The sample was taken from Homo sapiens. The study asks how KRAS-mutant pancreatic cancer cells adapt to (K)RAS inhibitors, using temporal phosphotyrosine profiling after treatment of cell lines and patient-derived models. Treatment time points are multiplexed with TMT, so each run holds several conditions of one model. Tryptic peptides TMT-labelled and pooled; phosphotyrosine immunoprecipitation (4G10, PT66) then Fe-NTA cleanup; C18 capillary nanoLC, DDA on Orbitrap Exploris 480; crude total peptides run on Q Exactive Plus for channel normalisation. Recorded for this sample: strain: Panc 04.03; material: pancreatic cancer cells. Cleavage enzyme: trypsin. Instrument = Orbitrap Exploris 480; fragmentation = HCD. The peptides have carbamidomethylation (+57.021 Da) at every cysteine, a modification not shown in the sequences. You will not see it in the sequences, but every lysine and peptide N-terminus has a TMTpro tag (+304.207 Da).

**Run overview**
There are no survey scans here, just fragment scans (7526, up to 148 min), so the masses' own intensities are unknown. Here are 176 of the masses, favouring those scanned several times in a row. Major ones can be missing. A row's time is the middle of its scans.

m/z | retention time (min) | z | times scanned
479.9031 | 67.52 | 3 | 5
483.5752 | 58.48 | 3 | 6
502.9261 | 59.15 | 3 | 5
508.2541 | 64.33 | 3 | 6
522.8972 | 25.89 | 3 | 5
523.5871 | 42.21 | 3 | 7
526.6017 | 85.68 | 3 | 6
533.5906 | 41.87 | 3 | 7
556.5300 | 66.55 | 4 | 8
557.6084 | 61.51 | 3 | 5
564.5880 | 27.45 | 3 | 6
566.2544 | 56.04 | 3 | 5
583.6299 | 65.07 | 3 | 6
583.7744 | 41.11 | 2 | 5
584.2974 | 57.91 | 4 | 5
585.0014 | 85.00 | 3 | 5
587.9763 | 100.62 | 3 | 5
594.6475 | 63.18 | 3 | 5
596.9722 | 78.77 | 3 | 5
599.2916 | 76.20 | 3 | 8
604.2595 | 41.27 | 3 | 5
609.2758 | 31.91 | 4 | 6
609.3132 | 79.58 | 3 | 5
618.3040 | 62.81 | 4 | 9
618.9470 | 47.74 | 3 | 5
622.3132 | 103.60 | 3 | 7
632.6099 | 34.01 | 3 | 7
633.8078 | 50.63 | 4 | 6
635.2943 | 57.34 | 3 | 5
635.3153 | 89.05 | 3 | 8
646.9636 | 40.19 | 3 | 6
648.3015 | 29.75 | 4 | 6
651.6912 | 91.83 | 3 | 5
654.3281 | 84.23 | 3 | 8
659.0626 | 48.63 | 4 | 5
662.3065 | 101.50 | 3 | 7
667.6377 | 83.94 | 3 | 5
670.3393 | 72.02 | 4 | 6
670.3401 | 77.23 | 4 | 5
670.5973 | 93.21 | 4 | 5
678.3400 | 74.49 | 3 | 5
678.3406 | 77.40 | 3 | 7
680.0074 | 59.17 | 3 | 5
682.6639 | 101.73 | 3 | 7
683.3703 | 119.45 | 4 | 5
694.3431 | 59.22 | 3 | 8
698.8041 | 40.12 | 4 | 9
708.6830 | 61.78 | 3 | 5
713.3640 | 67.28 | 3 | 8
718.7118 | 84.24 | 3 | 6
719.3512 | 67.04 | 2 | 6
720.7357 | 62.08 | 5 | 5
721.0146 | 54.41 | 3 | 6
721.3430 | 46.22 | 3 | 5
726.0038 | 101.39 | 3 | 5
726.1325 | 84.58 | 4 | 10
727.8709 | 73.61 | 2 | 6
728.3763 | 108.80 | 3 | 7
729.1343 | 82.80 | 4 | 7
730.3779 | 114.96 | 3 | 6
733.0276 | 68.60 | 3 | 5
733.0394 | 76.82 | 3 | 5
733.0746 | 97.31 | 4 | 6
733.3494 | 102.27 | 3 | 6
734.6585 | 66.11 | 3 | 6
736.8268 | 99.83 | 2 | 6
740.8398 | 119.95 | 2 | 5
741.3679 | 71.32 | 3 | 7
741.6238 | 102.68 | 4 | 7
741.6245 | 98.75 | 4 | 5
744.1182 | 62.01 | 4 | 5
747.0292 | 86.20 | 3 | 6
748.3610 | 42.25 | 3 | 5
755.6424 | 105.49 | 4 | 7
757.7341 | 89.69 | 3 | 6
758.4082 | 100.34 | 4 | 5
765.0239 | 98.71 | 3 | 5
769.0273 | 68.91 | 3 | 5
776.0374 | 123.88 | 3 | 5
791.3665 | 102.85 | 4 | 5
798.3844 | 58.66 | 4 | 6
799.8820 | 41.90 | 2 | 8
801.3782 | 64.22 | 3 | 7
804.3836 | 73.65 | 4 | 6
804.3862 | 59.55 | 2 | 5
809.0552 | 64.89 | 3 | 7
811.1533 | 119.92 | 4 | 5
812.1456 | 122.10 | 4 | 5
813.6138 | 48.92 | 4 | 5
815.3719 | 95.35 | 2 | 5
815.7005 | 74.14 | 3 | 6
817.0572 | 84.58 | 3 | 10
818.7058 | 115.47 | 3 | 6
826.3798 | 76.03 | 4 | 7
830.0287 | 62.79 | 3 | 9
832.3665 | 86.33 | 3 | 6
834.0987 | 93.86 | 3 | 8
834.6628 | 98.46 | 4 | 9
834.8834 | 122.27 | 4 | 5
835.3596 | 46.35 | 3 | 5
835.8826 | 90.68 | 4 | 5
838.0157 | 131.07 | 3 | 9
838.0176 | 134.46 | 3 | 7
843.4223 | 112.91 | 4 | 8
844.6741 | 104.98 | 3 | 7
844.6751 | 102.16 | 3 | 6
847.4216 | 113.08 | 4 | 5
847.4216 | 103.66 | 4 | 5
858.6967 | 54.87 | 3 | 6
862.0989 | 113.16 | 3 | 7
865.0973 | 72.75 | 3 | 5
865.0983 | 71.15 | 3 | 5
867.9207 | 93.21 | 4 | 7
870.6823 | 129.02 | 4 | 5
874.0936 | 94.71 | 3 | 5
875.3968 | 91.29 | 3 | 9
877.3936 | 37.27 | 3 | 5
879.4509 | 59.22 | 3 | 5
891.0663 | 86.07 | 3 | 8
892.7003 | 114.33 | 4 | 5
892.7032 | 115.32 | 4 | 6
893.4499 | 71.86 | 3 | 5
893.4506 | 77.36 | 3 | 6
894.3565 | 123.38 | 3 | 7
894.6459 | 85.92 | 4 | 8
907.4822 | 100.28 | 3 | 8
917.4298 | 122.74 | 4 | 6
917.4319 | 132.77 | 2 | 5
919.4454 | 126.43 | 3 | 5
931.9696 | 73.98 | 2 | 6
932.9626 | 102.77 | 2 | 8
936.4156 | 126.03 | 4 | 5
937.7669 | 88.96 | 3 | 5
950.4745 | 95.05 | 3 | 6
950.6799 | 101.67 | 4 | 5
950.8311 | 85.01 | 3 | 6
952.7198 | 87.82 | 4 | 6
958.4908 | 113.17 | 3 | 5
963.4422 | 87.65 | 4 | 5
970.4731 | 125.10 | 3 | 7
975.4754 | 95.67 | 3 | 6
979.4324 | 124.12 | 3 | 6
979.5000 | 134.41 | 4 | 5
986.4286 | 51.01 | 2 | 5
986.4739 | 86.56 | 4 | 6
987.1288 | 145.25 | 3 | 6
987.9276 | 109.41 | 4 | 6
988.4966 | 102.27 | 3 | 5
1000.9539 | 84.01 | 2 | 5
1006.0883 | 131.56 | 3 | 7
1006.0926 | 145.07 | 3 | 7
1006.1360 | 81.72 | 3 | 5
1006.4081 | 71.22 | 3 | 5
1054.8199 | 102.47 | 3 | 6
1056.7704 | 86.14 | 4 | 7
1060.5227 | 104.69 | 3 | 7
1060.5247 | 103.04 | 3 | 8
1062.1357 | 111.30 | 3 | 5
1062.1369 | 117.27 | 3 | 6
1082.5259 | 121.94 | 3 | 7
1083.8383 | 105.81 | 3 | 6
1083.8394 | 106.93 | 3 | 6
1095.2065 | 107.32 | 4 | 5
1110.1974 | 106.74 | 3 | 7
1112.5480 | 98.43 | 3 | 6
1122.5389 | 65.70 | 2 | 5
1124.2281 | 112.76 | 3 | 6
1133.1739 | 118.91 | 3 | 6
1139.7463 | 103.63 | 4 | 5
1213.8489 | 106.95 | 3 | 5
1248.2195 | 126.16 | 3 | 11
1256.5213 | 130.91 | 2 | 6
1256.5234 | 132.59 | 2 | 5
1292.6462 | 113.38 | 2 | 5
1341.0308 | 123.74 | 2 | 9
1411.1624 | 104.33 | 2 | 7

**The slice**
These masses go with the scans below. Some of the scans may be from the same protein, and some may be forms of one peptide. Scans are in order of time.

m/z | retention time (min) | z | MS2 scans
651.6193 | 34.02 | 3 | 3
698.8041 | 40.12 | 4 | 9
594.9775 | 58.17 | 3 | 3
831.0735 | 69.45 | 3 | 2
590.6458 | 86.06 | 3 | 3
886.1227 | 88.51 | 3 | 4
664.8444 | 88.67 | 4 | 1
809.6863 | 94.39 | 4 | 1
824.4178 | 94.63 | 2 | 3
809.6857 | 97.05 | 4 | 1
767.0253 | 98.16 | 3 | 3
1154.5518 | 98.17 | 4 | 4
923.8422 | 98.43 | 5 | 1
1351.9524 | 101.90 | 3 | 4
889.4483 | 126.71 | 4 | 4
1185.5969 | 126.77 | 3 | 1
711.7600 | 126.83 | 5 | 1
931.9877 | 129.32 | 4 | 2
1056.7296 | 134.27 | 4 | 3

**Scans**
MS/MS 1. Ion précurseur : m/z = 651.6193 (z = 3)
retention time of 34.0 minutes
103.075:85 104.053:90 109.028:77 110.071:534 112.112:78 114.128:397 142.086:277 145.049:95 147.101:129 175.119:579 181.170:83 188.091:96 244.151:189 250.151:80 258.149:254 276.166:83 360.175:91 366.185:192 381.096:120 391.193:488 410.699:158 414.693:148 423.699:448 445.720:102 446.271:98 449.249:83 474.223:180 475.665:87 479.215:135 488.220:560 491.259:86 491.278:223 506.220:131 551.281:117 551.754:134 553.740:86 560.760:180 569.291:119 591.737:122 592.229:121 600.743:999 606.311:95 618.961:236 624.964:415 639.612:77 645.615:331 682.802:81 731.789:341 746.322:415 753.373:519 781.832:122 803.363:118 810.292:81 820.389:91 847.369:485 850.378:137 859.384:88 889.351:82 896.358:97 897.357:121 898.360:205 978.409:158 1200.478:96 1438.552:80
Ions assigned: immonium H at 110.071, y(1) at 175.119, y(6)++ at 360.175, int. HY(ph) at 381.096, y(3) at 391.193, y(7)++ at 410.699, b(5)++ at 445.720, b(2) at 491.278, y(4) at 506.220, y(9)-H2O++ at 591.737, y(9)-NH3++ at 592.229, y(9)++ at 600.743, p-H3PO4+++ at 618.961, p-H2O+++ at 645.615, y(11)++ at 731.789, b(4) at 753.373, b(10)++ at 781.832, y(7)-NH3 at 803.363, y(7) at 820.389, y(9) at 1200.478
Top candidate: ADFDHY(ph)TGRDSER
Probability correct: 99%
Also possible: none

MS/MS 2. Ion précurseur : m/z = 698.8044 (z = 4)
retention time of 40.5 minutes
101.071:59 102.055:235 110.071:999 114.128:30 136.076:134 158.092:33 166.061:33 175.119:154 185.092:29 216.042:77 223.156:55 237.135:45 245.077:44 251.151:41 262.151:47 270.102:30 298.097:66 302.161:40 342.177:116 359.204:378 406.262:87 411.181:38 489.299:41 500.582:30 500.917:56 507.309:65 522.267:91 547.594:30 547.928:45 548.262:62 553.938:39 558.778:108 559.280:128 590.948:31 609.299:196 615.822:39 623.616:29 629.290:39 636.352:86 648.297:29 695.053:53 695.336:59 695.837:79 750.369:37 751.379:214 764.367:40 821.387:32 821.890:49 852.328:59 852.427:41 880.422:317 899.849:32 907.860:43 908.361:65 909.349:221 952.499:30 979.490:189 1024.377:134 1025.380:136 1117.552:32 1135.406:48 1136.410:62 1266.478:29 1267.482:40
Ions assigned: immonium Q at 101.071, immonium E at 102.055, immonium H at 110.071, immonium Y at 136.076, y(1)-NH3 at 158.092, y(1) at 175.119, int. PS at 185.092, immonium Y(ph) at 216.042, int. HI-CO at 223.156, int. VH at 237.135, int. ED at 245.077, int. HI at 251.151, y(2) at 262.151, int. CH-CO at 270.102, int. CH at 298.097, y(3)-NH3 at 342.177, y(3) at 359.204, b(1) at 406.262, int. HIC at 411.181, b(2)-H2O at 489.299, b(2) at 507.309, y(4) at 522.267, b(11)+++ at 547.594, b(11)+++ isotope at 547.928, b(11)+++ 2nd isotope at 548.262, b(7)++ at 558.778, b(7)++ isotope at 559.280, y(5) at 609.299, b(3) at 636.352, b(9)++ at 695.336, b(9)++ isotope at 695.837, b(4) at 751.379, y(6) at 852.328, a(5) at 852.427, b(5) at 880.422, y(7) at 909.349, b(6) at 979.490, y(8) at 1024.377, y(8) isotope at 1025.380, y(9)-NH3 at 1135.406, y(9)-NH3 isotope at 1136.410, y(10) at 1266.478, y(10) isotope at 1267.482
Top candidate: TTEDEVHICHNQDGY(ph)SYPSR
Probability correct: 99%
Also possible: none

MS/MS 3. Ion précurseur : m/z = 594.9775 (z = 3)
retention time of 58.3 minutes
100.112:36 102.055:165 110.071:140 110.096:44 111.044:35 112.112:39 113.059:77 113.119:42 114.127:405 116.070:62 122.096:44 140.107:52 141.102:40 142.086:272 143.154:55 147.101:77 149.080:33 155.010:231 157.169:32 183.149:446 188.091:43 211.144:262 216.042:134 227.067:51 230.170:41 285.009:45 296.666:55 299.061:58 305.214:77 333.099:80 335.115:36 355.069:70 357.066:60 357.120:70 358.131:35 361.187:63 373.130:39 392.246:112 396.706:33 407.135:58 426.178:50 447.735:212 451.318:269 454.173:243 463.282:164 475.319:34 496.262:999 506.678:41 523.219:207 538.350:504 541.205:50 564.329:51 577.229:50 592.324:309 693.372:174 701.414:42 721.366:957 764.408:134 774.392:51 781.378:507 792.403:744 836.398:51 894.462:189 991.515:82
Ions assigned: immonium E at 102.055, int. PL-CO at 183.149, int. PL at 211.144, immonium Y(ph) at 216.042, intact tag at 305.214, int. LY(ph) at 357.120, b(1) at 392.246, y(4)++ at 447.735, y(1) at 451.318, int. PLY(ph) at 454.173, b(2) at 463.282, y(5)++ at 496.262, y(2) at 538.350, int. PLY(ph)S at 541.205, a(3) at 564.329, b(3) at 592.324, a(4) at 693.372, b(4) at 721.366, a(5) at 764.408, b(5)-H2O at 774.392, y(3) at 781.378, b(5) at 792.403, y(4) at 894.462, y(5) at 991.515
Top candidate: SAEEAPLY(ph)SK
Probability correct: 99%
Also possible: none

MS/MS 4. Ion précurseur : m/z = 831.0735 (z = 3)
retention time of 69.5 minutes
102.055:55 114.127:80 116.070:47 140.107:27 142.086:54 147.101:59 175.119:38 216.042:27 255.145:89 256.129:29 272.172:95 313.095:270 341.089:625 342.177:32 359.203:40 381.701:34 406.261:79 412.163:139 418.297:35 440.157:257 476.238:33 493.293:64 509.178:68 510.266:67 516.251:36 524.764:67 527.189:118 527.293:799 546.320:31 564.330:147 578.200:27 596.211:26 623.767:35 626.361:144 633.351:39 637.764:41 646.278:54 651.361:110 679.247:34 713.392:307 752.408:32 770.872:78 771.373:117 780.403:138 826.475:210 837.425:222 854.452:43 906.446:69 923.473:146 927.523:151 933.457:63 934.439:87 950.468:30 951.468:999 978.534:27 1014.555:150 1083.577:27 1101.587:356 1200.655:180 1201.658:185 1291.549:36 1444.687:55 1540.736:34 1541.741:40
Ions assigned: immonium E at 102.055, y(1) at 175.119, immonium Y(ph) at 216.042, y(2)-NH3 at 255.145, int. PAS at 256.129, y(2) at 272.172, int. PY(ph)-CO at 313.095, int. PY(ph) at 341.089, y(3)-NH3 at 342.177, y(3) at 359.203, b(1) at 406.261, int. PY(ph)V at 440.157, b(2) at 493.293, y(5)-NH3 at 510.266, int. PY(ph)VS at 527.189, y(5) at 527.293, b(3)-H2O at 546.320, b(3) at 564.330, y(6) at 626.361, b(4)-H2O at 633.351, b(4) at 651.361, y(7) at 713.392, a(5) at 752.408, y(14)++ at 770.872, y(14)++ isotope at 771.373, b(5) at 780.403, y(8) at 826.475, b(6) at 837.425, a(7) at 923.473, y(9) at 927.523, b(7)-H2O at 933.457, b(7)-NH3 at 934.439, b(7) at 951.468, y(10) at 1014.555, y(11)-H2O at 1083.577, y(11) at 1101.587, y(12) at 1200.655, y(12) isotope at 1201.658, b(9) at 1291.549, y(14) at 1540.736, y(14) isotope at 1541.741
Top candidate: TSASEGNPY(ph)VSSTLSVPASPR
Probability correct: 99%
Also possible: none

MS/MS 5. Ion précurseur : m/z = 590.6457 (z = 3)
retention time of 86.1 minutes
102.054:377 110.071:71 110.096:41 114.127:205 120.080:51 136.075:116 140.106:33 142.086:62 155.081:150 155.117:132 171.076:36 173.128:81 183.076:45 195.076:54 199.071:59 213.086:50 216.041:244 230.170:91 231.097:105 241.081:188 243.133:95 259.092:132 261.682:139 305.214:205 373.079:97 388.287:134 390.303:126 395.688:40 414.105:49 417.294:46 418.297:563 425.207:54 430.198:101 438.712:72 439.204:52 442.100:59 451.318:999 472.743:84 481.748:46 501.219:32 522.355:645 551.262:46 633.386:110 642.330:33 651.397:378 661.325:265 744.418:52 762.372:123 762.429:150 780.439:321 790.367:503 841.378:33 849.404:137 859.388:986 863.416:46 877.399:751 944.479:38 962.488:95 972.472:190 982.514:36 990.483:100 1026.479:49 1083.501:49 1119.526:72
Ions assigned: immonium E at 102.054, immonium Y at 136.075, immonium Y(ph) at 216.041, int. EE-CO at 231.097, int. EE-H2O at 241.081, int. IE at 243.133, int. EE at 259.092, y(2)++ at 261.682, intact tag at 305.214, int. Y(ph)E at 373.079, a(1) at 390.303, b(1) at 418.297, y(1) at 451.318, y(2) at 522.355, y(3)-H2O at 633.386, y(3) at 651.397, b(2) at 661.325, a(3) at 762.372, y(4)-H2O at 762.429, y(4) at 780.439, b(3) at 790.367, a(4) at 849.404, b(4)-H2O at 859.388, b(4) at 877.399, a(5) at 962.488, b(5)-H2O at 972.472, b(5) at 990.483, b(6) at 1119.526
Top candidate: IY(ph)ESIEEAK
Probability correct: 99%
Also possible: none

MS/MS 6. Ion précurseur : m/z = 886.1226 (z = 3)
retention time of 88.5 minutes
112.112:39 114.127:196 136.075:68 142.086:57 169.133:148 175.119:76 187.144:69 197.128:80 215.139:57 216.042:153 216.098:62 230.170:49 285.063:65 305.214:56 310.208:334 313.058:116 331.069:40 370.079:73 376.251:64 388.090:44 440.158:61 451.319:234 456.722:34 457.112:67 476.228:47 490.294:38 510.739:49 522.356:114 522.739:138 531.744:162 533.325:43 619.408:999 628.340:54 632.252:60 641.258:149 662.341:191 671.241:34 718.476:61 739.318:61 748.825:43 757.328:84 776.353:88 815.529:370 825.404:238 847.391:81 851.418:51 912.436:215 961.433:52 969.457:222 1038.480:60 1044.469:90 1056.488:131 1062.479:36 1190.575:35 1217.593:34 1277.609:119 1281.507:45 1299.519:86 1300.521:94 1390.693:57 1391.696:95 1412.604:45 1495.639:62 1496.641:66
Ions assigned: immonium Y at 136.075, int. PV-CO at 169.133, int. LT-CO at 187.144, int. PV at 197.128, int. LT at 215.139, immonium Y(ph) at 216.042, int. SQ at 216.098, intact tag at 305.214, y(3)++ at 310.208, int. SY(ph)-H2O at 313.058, int. SY(ph) at 331.069, int. GSY(ph)-H2O at 370.079, b(1) at 376.251, int. GSY(ph) at 388.090, y(1) at 451.319, b(2) at 490.294, y(2) at 522.356, y(3) at 619.408, b(4) at 662.341, y(4) at 718.476, y(5) at 815.529, b(5) at 825.404, b(6) at 912.436, b(7) at 969.457, b(8)-H2O at 1038.480, b(8) at 1056.488, b(9)-H2O at 1281.507, b(9) at 1299.519, b(9) isotope at 1300.521, b(10) at 1412.604, b(11)-H2O at 1495.639, b(11)-H2O isotope at 1496.641
Top candidate: ANGDYSGSY(ph)LTLSQPVPAK
Probability correct: 99%
Also possible: none

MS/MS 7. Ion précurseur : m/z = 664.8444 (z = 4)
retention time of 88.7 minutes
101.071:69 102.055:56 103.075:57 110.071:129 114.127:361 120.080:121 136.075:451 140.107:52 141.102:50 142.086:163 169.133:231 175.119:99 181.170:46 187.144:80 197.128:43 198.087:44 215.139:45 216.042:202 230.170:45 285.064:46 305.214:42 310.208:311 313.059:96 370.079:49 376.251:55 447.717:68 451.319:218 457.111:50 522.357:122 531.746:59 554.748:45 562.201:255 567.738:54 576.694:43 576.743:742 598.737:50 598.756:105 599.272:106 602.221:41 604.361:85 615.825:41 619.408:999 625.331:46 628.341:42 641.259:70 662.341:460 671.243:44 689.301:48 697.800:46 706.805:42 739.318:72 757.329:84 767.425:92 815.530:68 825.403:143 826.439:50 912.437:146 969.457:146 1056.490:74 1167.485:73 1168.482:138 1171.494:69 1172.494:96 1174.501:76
The same neutral mass as scan 6, in a different charge state and at about the same time. Shared peaks include scan 6's b(6), b(7), b(8), y(1), y(2), y(3), y(3)++ and y(5).
Ions assigned: immonium Q at 101.071, immonium Y at 136.075, immonium Y(ph) at 216.042, intact tag at 305.214, y(3)++ at 310.208, b(1) at 376.251, y(1) at 451.319, y(2) at 522.357, y(3) at 619.408, b(4) at 662.341, y(5) at 815.530, b(5) at 825.403, b(6) at 912.437, b(7) at 969.457, b(8) at 1056.490
Top candidate: ANGDYSGSY(ph)LTLSQPVPAK
Probability correct: 98%
Also possible: none

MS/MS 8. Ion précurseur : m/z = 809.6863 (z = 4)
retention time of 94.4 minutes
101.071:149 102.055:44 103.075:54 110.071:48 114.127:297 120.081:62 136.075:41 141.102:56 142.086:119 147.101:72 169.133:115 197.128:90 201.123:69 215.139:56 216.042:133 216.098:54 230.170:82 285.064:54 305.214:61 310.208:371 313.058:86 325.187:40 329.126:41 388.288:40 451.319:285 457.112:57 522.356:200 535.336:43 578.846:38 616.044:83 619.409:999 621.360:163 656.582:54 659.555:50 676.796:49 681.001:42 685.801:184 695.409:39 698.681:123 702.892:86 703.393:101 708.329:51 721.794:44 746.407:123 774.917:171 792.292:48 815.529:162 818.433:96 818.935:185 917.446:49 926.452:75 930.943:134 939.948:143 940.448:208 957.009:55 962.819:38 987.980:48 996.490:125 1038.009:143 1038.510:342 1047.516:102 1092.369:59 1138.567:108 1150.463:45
Compared with scan 7, the neutral mass is about 579.37 Da heavier. The peaks in common include that scan's y(1), y(2), y(3), y(3)++ and y(5).
Ions assigned: immonium Q at 101.071, immonium F at 120.081, immonium Y at 136.075, int. PV-CO at 169.133, int. PV at 197.128, int. LS at 201.123, int. LT at 215.139, immonium Y(ph) at 216.042, int. SQ at 216.098, intact tag at 305.214, y(3)++ at 310.208, int. QPV at 325.187, y(1) at 451.319, y(2) at 522.356, b(4)++ at 535.336, y(3) at 619.409, b(6)++ at 621.360, b(7)++ at 702.892, b(7)++ isotope at 703.393, b(8)++ at 746.407, b(9)++ at 774.917, y(5) at 815.529, b(10)++ at 818.433, b(10)++ isotope at 818.935, b(11)-H2O++ at 930.943, b(11)++ at 939.948, b(11)++ isotope at 940.448, b(12)-NH3++ at 987.980, b(12)++ at 996.490, b(13)-H2O++ at 1038.009, b(13)-NH3++ at 1038.510, b(15)-NH3++ at 1138.567
Top candidate: FKANGDYSGSY(ph)LTLSQPVPAK
Probability correct: 98%
Also possible: none

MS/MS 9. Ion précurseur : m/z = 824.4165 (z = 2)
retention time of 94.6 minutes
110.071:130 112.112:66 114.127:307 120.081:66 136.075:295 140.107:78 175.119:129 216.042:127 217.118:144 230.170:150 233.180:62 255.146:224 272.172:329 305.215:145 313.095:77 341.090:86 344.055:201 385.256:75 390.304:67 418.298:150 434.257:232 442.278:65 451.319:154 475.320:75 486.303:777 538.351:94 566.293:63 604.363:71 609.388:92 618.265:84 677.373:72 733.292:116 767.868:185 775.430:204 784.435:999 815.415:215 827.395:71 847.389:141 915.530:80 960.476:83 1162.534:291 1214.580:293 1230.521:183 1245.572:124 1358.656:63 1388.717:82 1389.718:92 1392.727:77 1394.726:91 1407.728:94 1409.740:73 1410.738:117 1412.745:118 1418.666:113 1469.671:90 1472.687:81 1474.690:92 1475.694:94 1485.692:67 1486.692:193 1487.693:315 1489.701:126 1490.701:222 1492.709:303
Ions assigned: immonium Y at 136.075, y(1) at 175.119, immonium Y(ph) at 216.042, y(2)-NH3 at 255.146, y(2) at 272.172, intact tag at 305.215, y(3) at 385.256, b(1) at 434.257, y(4) at 486.303, b(3) at 604.363, p-H3PO4++ at 775.430, p-H2O++ at 815.415, b(4) at 847.389, b(5) at 960.476, b(7) at 1162.534, y(10) at 1214.580, b(8)-H2O at 1245.572, b(9)-H2O at 1358.656
Top candidate: EGLY(ph)LSDTLPR
Probability correct: 99%
Also possible: none

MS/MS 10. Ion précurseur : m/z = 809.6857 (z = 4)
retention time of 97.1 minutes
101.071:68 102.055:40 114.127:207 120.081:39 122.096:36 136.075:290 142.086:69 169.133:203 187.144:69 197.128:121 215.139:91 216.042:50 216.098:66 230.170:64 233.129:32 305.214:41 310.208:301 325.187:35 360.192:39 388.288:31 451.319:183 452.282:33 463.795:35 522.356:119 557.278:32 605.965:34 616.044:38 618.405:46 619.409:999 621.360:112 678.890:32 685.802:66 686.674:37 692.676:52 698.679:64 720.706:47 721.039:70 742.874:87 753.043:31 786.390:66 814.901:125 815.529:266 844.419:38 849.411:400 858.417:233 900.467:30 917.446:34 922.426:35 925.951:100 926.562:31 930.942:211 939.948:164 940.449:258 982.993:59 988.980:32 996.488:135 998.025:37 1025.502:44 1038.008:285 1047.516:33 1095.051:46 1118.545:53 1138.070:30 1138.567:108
The same precursor as scan 8, but 3 min later. A modification may sit on another residue here, which would move the fragments between the two sites. The peaks in common include that scan's b(6)++, b(11)++, b(12)++, y(1), y(2), y(3), y(3)++ and y(5).
Ions assigned: immonium Q at 101.071, immonium F at 120.081, immonium Y at 136.075, int. PV-CO at 169.133, int. LT-CO at 187.144, int. PV at 197.128, int. LT at 215.139, immonium Y(ph) at 216.042, int. SQ at 216.098, intact tag at 305.214, y(3)++ at 310.208, int. QPV at 325.187, y(1) at 451.319, b(1) at 452.282, y(2) at 522.356, y(3) at 619.409, b(6)++ at 621.360, b(7)++ at 742.874, b(8)++ at 786.390, b(9)++ at 814.901, y(5) at 815.529, b(10)-H2O++ at 849.411, b(10)++ at 858.417, y(6)-NH3 at 926.562, b(11)-H2O++ at 930.942, b(11)++ at 939.948, b(11)++ isotope at 940.449, b(12)++ at 996.488, b(13)-H2O++ at 1038.008, b(14)-NH3++ at 1095.051, b(15)-H2O++ at 1138.070, b(15)-NH3++ at 1138.567
Top candidate: FKANGDY(ph)SGSYLTLSQPVPAK
Probability correct: 99%
Also possible: none

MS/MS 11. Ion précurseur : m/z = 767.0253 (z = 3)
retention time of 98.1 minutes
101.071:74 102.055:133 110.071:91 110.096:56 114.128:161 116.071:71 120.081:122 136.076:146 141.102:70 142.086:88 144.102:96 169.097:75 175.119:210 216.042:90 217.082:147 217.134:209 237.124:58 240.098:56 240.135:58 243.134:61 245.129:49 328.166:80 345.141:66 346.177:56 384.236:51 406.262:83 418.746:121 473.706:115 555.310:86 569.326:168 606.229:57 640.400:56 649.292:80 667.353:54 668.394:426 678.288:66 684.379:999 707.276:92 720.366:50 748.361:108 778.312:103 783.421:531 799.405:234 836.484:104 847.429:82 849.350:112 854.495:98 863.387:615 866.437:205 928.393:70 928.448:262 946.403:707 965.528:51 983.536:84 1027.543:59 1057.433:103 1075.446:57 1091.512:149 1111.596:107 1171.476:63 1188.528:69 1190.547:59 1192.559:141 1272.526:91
Ions assigned: immonium Q at 101.071, immonium E at 102.055, immonium F at 120.081, immonium Y at 136.076, y(1) at 175.119, immonium Y(ph) at 216.042, int. PFT-H2O at 328.166, int. PFT at 346.177, b(1) at 406.262, b(2) at 649.292, y(6)-NH3 at 667.353, y(6) at 684.379, a(3) at 720.366, b(3) at 748.361, y(7) at 799.405, b(4) at 863.387, y(8) at 928.448, y(9) at 1091.512, b(7)-H2O at 1190.547, y(10) at 1192.559
Top candidate: TY(ph)VDPFTYEDPNQAVR
Probability correct: 50%
Also possible: TYVDPFTY(ph)EDPNQAVR (40%); TYVDPFT(ph)YEDPNQAVR (5%)
Positional isomers that this scan does not fully resolve.

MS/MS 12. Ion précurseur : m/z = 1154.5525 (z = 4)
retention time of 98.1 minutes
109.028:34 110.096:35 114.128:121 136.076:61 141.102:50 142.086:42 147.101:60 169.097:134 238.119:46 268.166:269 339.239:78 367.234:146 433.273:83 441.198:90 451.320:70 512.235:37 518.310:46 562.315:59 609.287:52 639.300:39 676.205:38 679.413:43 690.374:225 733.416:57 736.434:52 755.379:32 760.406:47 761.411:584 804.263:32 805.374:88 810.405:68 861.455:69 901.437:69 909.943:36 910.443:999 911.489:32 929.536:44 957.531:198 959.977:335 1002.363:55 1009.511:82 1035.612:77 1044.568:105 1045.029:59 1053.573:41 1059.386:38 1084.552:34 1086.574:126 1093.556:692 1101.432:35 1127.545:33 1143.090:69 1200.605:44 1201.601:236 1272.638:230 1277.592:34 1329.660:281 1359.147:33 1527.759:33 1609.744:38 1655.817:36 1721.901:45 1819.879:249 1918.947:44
Ions assigned: immonium Y at 136.076, int. AP-CO at 141.102, int. AP at 169.097, int. APV at 268.166, int. VPAV at 367.234, b(1) at 433.273, int. PVED at 441.198, y(1) at 451.320, int. PVEDA at 512.235, y(6)++ at 518.310, b(2) at 562.315, b(3) at 690.374, a(4) at 733.416, b(4) at 761.411, y(10)++ at 805.374, y(12)-H2O++ at 901.437, y(12)++ at 910.443, a(6) at 929.536, b(6) at 957.531, y(13)++ at 959.977, y(14)++ at 1009.511, y(6) at 1035.612, y(15)++ at 1045.029, y(16)-H2O++ at 1084.552, b(7) at 1086.574, y(16)++ at 1093.556, y(17)++ at 1143.090, y(18)++ at 1200.605, b(8) at 1201.601, b(9) at 1272.638, b(10) at 1329.660, y(21)++ at 1359.147, b(12) at 1527.759, y(10) at 1609.744, b(14) at 1655.817, y(12) at 1819.879, y(13) at 1918.947
Top candidate: QEQAPVEDAGPTGANEDDSDVPAVVPLSEY(ph)DAVEREK
Probability correct: 85%
Also possible: QEQAPVEDAGPTGANEDDSDVPAVVPLS(ph)EYDAVEREK (10%)
Positional isomers that this scan does not fully resolve.

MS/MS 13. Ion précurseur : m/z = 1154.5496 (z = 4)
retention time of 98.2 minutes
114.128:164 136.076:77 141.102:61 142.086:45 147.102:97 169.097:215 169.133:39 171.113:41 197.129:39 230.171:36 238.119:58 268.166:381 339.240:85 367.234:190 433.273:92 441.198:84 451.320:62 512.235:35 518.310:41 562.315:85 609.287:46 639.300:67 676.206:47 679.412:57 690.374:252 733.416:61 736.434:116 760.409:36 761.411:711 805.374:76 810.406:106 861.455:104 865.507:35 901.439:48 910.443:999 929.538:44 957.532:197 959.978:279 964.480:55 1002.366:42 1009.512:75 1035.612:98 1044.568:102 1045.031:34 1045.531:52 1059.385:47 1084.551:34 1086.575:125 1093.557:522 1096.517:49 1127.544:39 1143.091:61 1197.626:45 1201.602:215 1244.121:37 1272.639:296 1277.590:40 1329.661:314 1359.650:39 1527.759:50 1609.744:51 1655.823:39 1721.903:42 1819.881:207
Same precursor as scan 12 and at about the same time. The peaks in common include that scan's y(10)++, y(12), y(12)++, y(13)++, y(14)++, y(15)++, y(16)++ and y(17)++.
Ions assigned: immonium Y at 136.076, int. AP-CO at 141.102, int. AP at 169.097, int. PV-CO at 169.133, int. AV at 171.113, int. PV at 197.129, int. APV at 268.166, int. VPAV at 367.234, b(1) at 433.273, int. PVED at 441.198, y(1) at 451.320, int. PVEDA at 512.235, y(6)++ at 518.310, b(2) at 562.315, b(3) at 690.374, a(4) at 733.416, b(4) at 761.411, y(10)++ at 805.374, y(4) at 865.507, y(12)-H2O++ at 901.439, y(12)++ at 910.443, a(6) at 929.538, b(6) at 957.532, y(13)++ at 959.978, y(14)++ at 1009.512, y(6) at 1035.612, y(15)++ at 1045.031, y(15)++ isotope at 1045.531, y(16)-H2O++ at 1084.551, b(7) at 1086.575, y(16)++ at 1093.557, y(17)++ at 1143.091, b(8) at 1201.602, y(19)++ at 1244.121, b(9) at 1272.639, b(10) at 1329.661, b(12) at 1527.759, y(10) at 1609.744, b(14) at 1655.823, y(12) at 1819.881
Top candidate: QEQAPVEDAGPTGANEDDSDVPAVVPLSEY(ph)DAVEREK
Probability correct: 80%
Also possible: QEQAPVEDAGPTGANEDDSDVPAVVPLS(ph)EYDAVEREK (15%)
Positional isomers that this scan does not fully resolve.

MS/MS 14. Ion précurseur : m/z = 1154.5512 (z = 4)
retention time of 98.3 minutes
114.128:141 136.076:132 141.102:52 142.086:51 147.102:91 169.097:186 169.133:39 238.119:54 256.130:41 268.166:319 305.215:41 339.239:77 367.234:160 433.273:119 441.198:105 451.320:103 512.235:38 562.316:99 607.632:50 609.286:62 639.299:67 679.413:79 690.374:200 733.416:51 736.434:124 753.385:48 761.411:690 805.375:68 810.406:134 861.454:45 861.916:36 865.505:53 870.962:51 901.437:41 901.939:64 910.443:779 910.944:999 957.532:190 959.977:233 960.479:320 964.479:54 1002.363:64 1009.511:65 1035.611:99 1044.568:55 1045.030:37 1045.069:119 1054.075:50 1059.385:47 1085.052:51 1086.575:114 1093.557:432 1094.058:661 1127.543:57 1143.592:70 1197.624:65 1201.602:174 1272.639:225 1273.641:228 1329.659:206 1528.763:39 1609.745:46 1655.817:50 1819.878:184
The same precursor as scan 12 and at about the same time. The peaks in common include that scan's y(10), y(10)++, y(12), y(12)++, y(13)++, y(14)++, y(15)++ and y(16)++.
Ions assigned: immonium Y at 136.076, int. AP-CO at 141.102, int. AP at 169.097, int. GPT-H2O at 238.119, int. GPT at 256.130, int. APV at 268.166, intact tag at 305.215, int. VPAV at 367.234, b(1) at 433.273, int. PVED at 441.198, y(1) at 451.320, int. PVEDA at 512.235, b(2) at 562.316, b(3) at 690.374, a(4) at 733.416, b(4) at 761.411, y(10)++ at 805.375, y(11)++ at 861.916, y(4) at 865.505, y(12)-H2O++ at 901.437, y(12)-H2O++ isotope at 901.939, y(12)++ at 910.443, y(12)++ isotope at 910.944, b(6) at 957.532, y(13)++ at 959.977, y(13)++ isotope at 960.479, y(14)++ at 1009.511, y(6) at 1035.611, y(15)++ at 1045.030, y(16)-NH3++ at 1085.052, b(7) at 1086.575, y(16)++ at 1093.557, y(16)++ isotope at 1094.058, b(8) at 1201.602, b(9) at 1272.639, b(9) isotope at 1273.641, b(10) at 1329.659, y(10) at 1609.745, b(14) at 1655.817, y(12) at 1819.878
Top candidate: QEQAPVEDAGPTGANEDDSDVPAVVPLSEY(ph)DAVEREK
Probability correct: 98%
Also possible: none

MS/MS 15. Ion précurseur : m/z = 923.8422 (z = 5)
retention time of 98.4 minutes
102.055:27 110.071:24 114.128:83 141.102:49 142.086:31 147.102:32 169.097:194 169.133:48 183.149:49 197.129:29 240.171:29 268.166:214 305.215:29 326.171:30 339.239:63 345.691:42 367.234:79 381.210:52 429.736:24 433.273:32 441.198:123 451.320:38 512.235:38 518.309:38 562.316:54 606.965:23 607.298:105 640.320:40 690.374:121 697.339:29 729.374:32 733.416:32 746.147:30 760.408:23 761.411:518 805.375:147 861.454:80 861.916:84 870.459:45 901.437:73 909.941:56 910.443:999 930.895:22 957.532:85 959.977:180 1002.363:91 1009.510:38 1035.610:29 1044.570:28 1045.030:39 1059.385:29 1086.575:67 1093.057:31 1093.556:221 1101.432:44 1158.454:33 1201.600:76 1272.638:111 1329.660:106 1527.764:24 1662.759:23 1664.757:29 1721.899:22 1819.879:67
The same neutral mass as scan 14, in a different charge state and at about the same time. Recurring here: that scan's y(10)++, y(11)++, y(12), y(12)++, y(13)++, y(14)++, y(15)++ and y(16)++.
Ions assigned: immonium E at 102.055, int. AP-CO at 141.102, int. AP at 169.097, int. PV-CO at 169.133, int. PV at 197.129, int. APV at 268.166, intact tag at 305.215, int. PVE at 326.171, int. VPAV at 367.234, b(1) at 433.273, int. PVED at 441.198, y(1) at 451.320, int. PVEDA at 512.235, y(6)++ at 518.309, b(2) at 562.316, y(12)+++ at 607.298, y(13)+++ at 640.320, b(3) at 690.374, y(8)++ at 697.339, y(16)+++ at 729.374, a(4) at 733.416, b(4) at 761.411, y(10)++ at 805.375, y(11)++ at 861.916, y(12)-H2O++ at 901.437, y(12)++ at 910.443, b(6) at 957.532, y(13)++ at 959.977, y(14)++ at 1009.510, y(6) at 1035.610, y(15)++ at 1045.030, b(7) at 1086.575, y(16)++ at 1093.556, b(8) at 1201.600, b(9) at 1272.638, b(10) at 1329.660, b(12) at 1527.764, y(12) at 1819.879
Top candidate: QEQAPVEDAGPTGANEDDSDVPAVVPLSEY(ph)DAVEREK
Probability correct: 90%
Also possible: QEQAPVEDAGPTGANEDDSDVPAVVPLS(ph)EYDAVEREK (10%)
Positional isomers that this scan does not fully resolve.

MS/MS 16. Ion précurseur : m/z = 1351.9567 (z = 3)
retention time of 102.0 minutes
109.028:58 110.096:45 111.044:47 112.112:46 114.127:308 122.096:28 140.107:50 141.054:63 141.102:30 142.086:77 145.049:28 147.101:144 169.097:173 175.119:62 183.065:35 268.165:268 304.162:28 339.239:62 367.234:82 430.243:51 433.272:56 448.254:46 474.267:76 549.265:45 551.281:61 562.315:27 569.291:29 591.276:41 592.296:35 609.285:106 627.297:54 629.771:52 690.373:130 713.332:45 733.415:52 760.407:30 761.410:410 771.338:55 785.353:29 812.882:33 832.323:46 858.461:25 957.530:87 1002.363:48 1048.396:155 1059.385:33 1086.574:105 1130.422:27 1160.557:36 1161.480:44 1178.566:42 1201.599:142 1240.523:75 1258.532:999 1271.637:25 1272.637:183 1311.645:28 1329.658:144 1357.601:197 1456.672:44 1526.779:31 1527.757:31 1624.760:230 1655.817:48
Against scan 15, this peptide measures about 561.33 Da lighter. Recurring here: scan 15's b(3), b(4), b(6), b(7), b(8), b(9), b(10) and b(12). Shifted by that mass, divided by the ion's charge: that scan's y(12) to 1258.532 (y(10) here), y(12)++ to 629.771 (y(10)++ here), y(16)++ to 812.882 (y(14)++ here).
Ions assigned: int. AP-CO at 141.102, int. AP at 169.097, y(1) at 175.119, int. APV at 268.165, y(2) at 304.162, int. VPAV at 367.234, b(1) at 433.272, y(4) at 474.267, b(2) at 562.315, y(10)++ at 629.771, b(3) at 690.373, a(4) at 733.415, b(4) at 761.410, y(14)++ at 812.882, y(6) at 832.323, b(5) at 858.461, b(6) at 957.530, y(8) at 1048.396, b(7) at 1086.574, y(9) at 1161.480, b(8) at 1201.599, y(10)-H2O at 1240.523, y(10) at 1258.532, b(9) at 1272.637, b(10)-H2O at 1311.645, b(10) at 1329.658, y(11) at 1357.601, y(12) at 1456.672, b(12) at 1527.757, y(14) at 1624.760, b(14) at 1655.817
Top candidate: QEQAPVEDAGPTGANEDDSDVPAVVPLSEY(ph)DAVER
Probability correct: 99%
Also possible: none

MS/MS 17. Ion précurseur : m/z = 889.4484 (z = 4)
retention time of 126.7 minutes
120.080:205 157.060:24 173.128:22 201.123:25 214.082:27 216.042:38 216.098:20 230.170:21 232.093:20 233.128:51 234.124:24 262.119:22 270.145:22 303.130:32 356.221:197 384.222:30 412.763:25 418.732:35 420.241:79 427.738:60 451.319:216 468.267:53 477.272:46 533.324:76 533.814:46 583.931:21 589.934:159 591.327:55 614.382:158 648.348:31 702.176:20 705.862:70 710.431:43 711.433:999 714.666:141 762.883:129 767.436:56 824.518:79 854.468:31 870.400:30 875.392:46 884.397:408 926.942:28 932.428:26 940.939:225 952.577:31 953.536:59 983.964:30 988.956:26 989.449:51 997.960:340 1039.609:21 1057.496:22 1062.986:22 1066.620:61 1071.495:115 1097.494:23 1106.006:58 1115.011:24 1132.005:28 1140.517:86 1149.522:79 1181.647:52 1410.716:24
Ions assigned: immonium F at 120.080, int. SL-CO at 173.128, int. SL at 201.123, int. SSG-H2O at 214.082, immonium Y(ph) at 216.042, int. SGA at 216.098, int. SSG at 232.093, int. NF-CO at 234.124, int. NF at 262.119, int. SSGA at 303.130, y(3)++ at 356.221, b(4)++ at 384.222, y(4)++ at 412.763, b(5)-H2O++ at 418.732, b(1) at 420.241, b(5)++ at 427.738, y(1) at 451.319, b(6)-H2O++ at 468.267, b(6)++ at 477.272, b(2) at 533.324, b(7)++ at 533.814, b(8)++ at 591.327, y(2) at 614.382, b(9)++ at 648.348, b(10)++ at 705.862, y(3) at 711.433, b(11)++ at 762.883, b(4) at 767.436, y(4) at 824.518, b(5) at 854.468, b(12)-H2O++ at 875.392, b(12)++ at 884.397, b(13)-NH3++ at 932.428, b(13)++ at 940.939, y(6) at 952.577, b(6) at 953.536, b(14)-H2O++ at 988.956, b(14)-NH3++ at 989.449, b(14)++ at 997.960, y(7) at 1039.609, b(15)-NH3++ at 1062.986, b(7) at 1066.620, b(15)++ at 1071.495, b(16)-H2O++ at 1106.006, b(16)++ at 1115.011, b(17)-H2O++ at 1149.522, b(8) at 1181.647, b(10) at 1410.716
Top candidate: DLPHSVIDNDNY(ph)LNFSSLSSGALPYK
Probability correct: 99%
Also possible: none

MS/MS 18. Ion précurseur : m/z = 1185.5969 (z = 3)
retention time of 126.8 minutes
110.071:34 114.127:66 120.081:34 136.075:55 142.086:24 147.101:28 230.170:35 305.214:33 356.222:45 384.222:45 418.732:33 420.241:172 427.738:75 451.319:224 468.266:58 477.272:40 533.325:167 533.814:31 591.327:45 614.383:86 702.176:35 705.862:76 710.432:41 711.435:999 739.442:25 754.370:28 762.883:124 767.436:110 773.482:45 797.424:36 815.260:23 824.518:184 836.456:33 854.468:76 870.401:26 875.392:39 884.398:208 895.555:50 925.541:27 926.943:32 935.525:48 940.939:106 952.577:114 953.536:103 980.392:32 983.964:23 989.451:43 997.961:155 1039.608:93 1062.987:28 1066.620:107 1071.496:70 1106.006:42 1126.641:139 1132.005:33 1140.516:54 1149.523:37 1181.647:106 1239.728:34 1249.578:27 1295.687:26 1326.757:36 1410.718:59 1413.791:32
The same neutral mass as scan 17, at another charge and at about the same time. Shared peaks include scan 17's b(15)++, y(1), y(2), y(3), y(3)++, y(4), y(6) and y(7).
Ions assigned: immonium H at 110.071, immonium F at 120.081, immonium Y at 136.075, intact tag at 305.214, y(3)++ at 356.222, b(4)++ at 384.222, b(5)-H2O++ at 418.732, b(1) at 420.241, b(5)++ at 427.738, y(1) at 451.319, b(6)-H2O++ at 468.266, b(6)++ at 477.272, b(2) at 533.325, b(7)++ at 533.814, b(8)++ at 591.327, y(2) at 614.383, b(10)++ at 705.862, y(3) at 711.435, a(4) at 739.442, b(11)-NH3++ at 754.370, b(11)++ at 762.883, b(4) at 767.436, y(4) at 824.518, b(5)-H2O at 836.456, b(5) at 854.468, b(12)-H2O++ at 875.392, b(12)++ at 884.398, y(5) at 895.555, a(6) at 925.541, b(6)-H2O at 935.525, b(13)++ at 940.939, y(6) at 952.577, b(6) at 953.536, b(14)-NH3++ at 989.451, b(14)++ at 997.961, y(7) at 1039.608, b(15)-NH3++ at 1062.987, b(7) at 1066.620, b(15)++ at 1071.496, b(16)-H2O++ at 1106.006, y(8) at 1126.641, b(17)-H2O++ at 1149.523, b(8) at 1181.647, y(9) at 1239.728, b(19)-H2O++ at 1249.578, b(9) at 1295.687, y(10) at 1326.757, b(10) at 1410.718, y(11) at 1413.791
Top candidate: DLPHSVIDNDNY(ph)LNFSSLSSGALPYK
Probability correct: 99%
Also possible: none

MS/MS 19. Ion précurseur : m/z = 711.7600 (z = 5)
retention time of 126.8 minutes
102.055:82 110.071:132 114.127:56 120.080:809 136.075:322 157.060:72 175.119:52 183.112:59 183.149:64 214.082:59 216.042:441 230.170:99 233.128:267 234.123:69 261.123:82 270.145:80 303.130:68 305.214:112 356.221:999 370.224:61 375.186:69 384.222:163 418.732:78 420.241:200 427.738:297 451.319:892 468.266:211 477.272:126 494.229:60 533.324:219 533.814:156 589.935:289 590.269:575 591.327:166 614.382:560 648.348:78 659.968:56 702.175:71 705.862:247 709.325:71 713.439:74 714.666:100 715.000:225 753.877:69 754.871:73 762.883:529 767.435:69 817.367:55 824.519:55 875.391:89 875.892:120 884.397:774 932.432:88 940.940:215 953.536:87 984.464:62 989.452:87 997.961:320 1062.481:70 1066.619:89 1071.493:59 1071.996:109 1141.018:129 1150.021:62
The same neutral mass as scan 17, in a different charge state and at about the same time. Recurring here: that scan's b(12)++, b(13)++, b(14)++, b(15)++, y(1), y(2), y(3)++ and y(4).
Ions assigned: immonium H at 110.071, immonium F at 120.080, immonium Y at 136.075, immonium Y(ph) at 216.042, int. PY-CO at 233.128, int. PY at 261.123, int. SSGA at 303.130, intact tag at 305.214, y(3)++ at 356.221, int. SSLS at 375.186, b(4)++ at 384.222, b(5)-H2O++ at 418.732, b(1) at 420.241, b(5)++ at 427.738, y(1) at 451.319, b(6)-H2O++ at 468.266, b(6)++ at 477.272, b(2) at 533.324, b(7)++ at 533.814, b(8)++ at 591.327, y(2) at 614.382, b(9)++ at 648.348, b(10)++ at 705.862, b(11)-H2O++ at 753.877, b(11)++ at 762.883, b(4) at 767.435, y(4) at 824.519, b(12)-H2O++ at 875.391, b(12)-NH3++ at 875.892, b(12)++ at 884.397, b(13)-NH3++ at 932.432, b(13)++ at 940.940, b(6) at 953.536, b(14)-NH3++ at 989.452, b(14)++ at 997.961, b(15)-H2O++ at 1062.481, b(7) at 1066.619, b(15)++ at 1071.493, b(15)++ isotope at 1071.996, b(17)-NH3++ at 1150.021
Top candidate: DLPHSVIDNDNY(ph)LNFSSLSSGALPYK
Probability correct: 99%
Also possible: none

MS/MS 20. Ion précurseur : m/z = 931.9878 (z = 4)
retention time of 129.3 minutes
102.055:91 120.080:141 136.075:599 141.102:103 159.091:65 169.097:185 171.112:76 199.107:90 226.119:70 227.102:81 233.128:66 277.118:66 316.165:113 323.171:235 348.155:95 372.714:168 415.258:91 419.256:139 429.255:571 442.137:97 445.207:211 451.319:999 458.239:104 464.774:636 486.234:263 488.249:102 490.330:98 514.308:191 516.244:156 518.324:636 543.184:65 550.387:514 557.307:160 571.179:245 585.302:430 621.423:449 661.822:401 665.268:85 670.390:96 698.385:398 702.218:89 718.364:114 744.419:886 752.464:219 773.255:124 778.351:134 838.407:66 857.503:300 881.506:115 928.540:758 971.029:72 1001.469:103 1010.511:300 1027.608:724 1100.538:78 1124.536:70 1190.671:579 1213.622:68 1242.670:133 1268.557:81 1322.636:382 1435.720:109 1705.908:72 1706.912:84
Ions assigned: immonium E at 102.055, immonium F at 120.080, immonium Y at 136.075, int. PA-CO at 141.102, int. PA at 169.097, int. AV at 171.112, int. PT at 199.107, int. PQ at 226.119, int. PE at 227.102, int. FE at 277.118, int. PAF at 316.165, int. PPQ at 323.171, int. AFE at 348.155, b(1) at 419.256, int. PTY(ph) at 442.137, int. PAFE at 445.207, y(1) at 451.319, int. PPQY at 486.234, int. PQYV at 488.249, a(2) at 490.330, int. PAFEA at 516.244, b(2) at 518.324, y(2) at 550.387, int. PTY(ph)E at 571.179, int. PPQYV at 585.302, y(3) at 621.423, y(8)++ at 661.822, int. PPQYVL at 698.385, int. PTY(ph)EM at 702.218, y(9)++ at 718.364, b(4) at 744.419, y(4) at 752.464, int. PTY(ph)EMA at 773.255, b(5) at 857.503, y(5) at 881.506, b(6) at 928.540, y(14)++ at 1010.511, b(7) at 1027.608, y(6) at 1124.536, b(8) at 1190.671, y(8) at 1322.636, y(9) at 1435.720, b(13) at 1705.908, b(13) isotope at 1706.912
Top candidate: NVPEIAVYPAFEAPPQYVLPTY(ph)EMAVK
Probability correct: 99%
Also possible: none

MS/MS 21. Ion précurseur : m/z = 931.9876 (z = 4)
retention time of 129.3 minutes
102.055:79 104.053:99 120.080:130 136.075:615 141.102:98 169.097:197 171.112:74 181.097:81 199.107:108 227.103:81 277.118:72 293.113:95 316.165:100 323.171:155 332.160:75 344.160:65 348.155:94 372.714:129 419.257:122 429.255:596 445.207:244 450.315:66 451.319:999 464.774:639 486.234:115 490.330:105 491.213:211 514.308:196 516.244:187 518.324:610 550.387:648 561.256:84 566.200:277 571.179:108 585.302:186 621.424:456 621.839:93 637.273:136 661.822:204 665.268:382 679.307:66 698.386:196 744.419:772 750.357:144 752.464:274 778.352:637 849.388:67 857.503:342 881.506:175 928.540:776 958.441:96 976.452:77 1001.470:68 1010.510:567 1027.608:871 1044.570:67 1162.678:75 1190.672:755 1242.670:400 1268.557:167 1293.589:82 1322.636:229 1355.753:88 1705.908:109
The same precursor as scan 20 and at about the same time. A modification may sit on another residue here, which would move the fragments between the two sites. The peaks in common include scan 20's b(8), b(13), y(1), y(2), y(3), y(4), y(5) and y(14)++.
Ions assigned: immonium E at 102.055, immonium M at 104.053, immonium F at 120.080, immonium Y at 136.075, int. PA-CO at 141.102, int. PA at 169.097, int. AV at 171.112, int. PT-H2O at 181.097, int. PT at 199.107, int. PE at 227.103, int. FE at 277.118, int. YE at 293.113, int. PAF at 316.165, int. PPQ at 323.171, int. YPA at 332.160, int. AFE at 348.155, b(1) at 419.257, int. PAFE at 445.207, y(1) at 451.319, a(2) at 490.330, int. PTYE at 491.213, int. PAFEA at 516.244, b(2) at 518.324, y(2) at 550.387, int. PPQY(ph) at 566.200, y(3) at 621.424, y(8)++ at 621.839, int. PPQY(ph)V at 665.268, b(4) at 744.419, y(4) at 752.464, int. PPQY(ph)VL at 778.352, b(5) at 857.503, y(5) at 881.506, b(6) at 928.540, y(14)++ at 1010.510, b(7) at 1027.608, y(6) at 1044.570, a(8) at 1162.678, b(8) at 1190.672, y(8) at 1242.670, y(9) at 1355.753, b(13) at 1705.908
Top candidate: NVPEIAVYPAFEAPPQY(ph)VLPTYEMAVK
Probability correct: 90%
Also possible: NVPEIAVYPAFEAPPQYVLPTY(ph)EMAVK (10%)
Positional isomers that this scan does not fully resolve.

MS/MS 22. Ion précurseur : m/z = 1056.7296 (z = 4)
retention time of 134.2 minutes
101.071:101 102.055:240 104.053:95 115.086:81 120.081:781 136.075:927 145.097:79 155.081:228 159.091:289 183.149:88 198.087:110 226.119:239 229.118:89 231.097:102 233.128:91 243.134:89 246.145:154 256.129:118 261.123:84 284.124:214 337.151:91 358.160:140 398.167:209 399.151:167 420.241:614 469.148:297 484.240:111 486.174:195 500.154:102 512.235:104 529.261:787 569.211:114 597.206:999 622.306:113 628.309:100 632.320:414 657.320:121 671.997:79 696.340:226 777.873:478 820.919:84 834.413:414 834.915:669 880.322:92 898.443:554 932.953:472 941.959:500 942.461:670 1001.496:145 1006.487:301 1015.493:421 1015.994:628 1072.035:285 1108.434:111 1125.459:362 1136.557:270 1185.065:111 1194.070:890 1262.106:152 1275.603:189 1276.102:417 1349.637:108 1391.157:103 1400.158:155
Ions assigned: immonium Q at 101.071, immonium E at 102.055, immonium F at 120.081, immonium Y at 136.075, int. PG at 155.081, int. PQ at 226.119, y(2)-NH3 at 229.118, int. TE at 231.097, int. LE at 243.134, y(2) at 246.145, int. PGE at 284.124, y(3)-NH3 at 358.160, int. PGEN at 398.167, b(1) at 420.241, int. PQY(ph) at 469.148, int. QY(ph)Q at 500.154, y(5)-NH3 at 512.235, y(5) at 529.261, int. PQY(ph)Q at 597.206, b(3) at 632.320, y(6) at 657.320, b(9)++ at 696.340, b(10)++ at 777.873, b(11)++ at 834.413, b(11)++ isotope at 834.915, b(12)++ at 898.443, b(13)-H2O++ at 932.953, b(13)++ at 941.959, b(13)++ isotope at 942.461, b(14)-H2O++ at 1006.487, b(14)++ at 1015.493, b(14)++ isotope at 1015.994, b(15)++ at 1072.035, y(9)-NH3 at 1108.434, y(9) at 1125.459, b(16)++ at 1136.557, b(17)-H2O++ at 1185.065, b(17)++ at 1194.070, b(18)++ at 1275.603, b(18)++ isotope at 1276.102, b(20)-NH3++ at 1391.157
Top candidate: DPDERPTFEYIQSFLEDYFTATEPQY(ph)QPGENL
Probability correct: 99%
Also possible: none

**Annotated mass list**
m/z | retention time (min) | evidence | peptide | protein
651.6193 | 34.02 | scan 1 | ADFDHY(ph)TGRDSER | PHLDB2
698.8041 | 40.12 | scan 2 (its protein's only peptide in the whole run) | TTEDEVHICHNQDGY(ph)SYPSR | LDLR (rests on one peptide)
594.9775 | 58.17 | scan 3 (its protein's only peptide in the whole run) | SAEEAPLY(ph)SK | PTPN18 (rests on one peptide)
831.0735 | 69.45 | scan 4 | TSASEGNPY(ph)VSSTLSVPASPR | PHLDB2
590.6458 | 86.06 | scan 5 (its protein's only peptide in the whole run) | IY(ph)ESIEEAK | ROCK2 (rests on one peptide)
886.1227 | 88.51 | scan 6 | ANGDYSGSY(ph)LTLSQPVPAK | PHLDB2
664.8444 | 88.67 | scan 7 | ANGDYSGSY(ph)LTLSQPVPAK | PHLDB2
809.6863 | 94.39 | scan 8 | FKANGDYSGSY(ph)LTLSQPVPAK | PHLDB2
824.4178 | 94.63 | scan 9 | EGLY(ph)LSDTLPR | PHLDB2
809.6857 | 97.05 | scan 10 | FKANGDY(ph)SGSYLTLSQPVPAK | PHLDB2
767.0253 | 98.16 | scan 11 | TY(ph)VDPFTYEDPNQAVR (site uncertain) | EPHA4
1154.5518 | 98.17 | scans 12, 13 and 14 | QEQAPVEDAGPTGANEDDSDVPAVVPLSEY(ph)DAVEREK | AKAP12
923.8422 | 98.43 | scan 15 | QEQAPVEDAGPTGANEDDSDVPAVVPLSEY(ph)DAVEREK (site uncertain) | AKAP12
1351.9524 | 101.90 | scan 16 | QEQAPVEDAGPTGANEDDSDVPAVVPLSEY(ph)DAVER | AKAP12
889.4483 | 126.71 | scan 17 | DLPHSVIDNDNY(ph)LNFSSLSSGALPYK | PHLDB2
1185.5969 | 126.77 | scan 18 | DLPHSVIDNDNY(ph)LNFSSLSSGALPYK | PHLDB2
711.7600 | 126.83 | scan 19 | DLPHSVIDNDNY(ph)LNFSSLSSGALPYK | PHLDB2
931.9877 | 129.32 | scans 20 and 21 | NVPEIAVYPAFEAPPQYVLPTY(ph)EMAVK | LAPTM4A
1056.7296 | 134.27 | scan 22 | DPDERPTFEYIQSFLEDYFTATEPQY(ph)QPGENL | YES1

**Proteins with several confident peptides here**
- Scans 1, 4, 6, 7, 8, 9, 10, 17, 18 and 19: 6 peptides of Pleckstrin homology-like domain family B member 2 (PHLDB2, Q86SQ0). These scans cover residues 49-69, 126-138, 290-336 and 891-901 of its 1253 residues.
- Scans 12, 13, 14, 15 and 16: 2 peptides of A-kinase anchor protein 12 (AKAP12, Q02952). These scans cover residues 823-859 of its 1782 residues.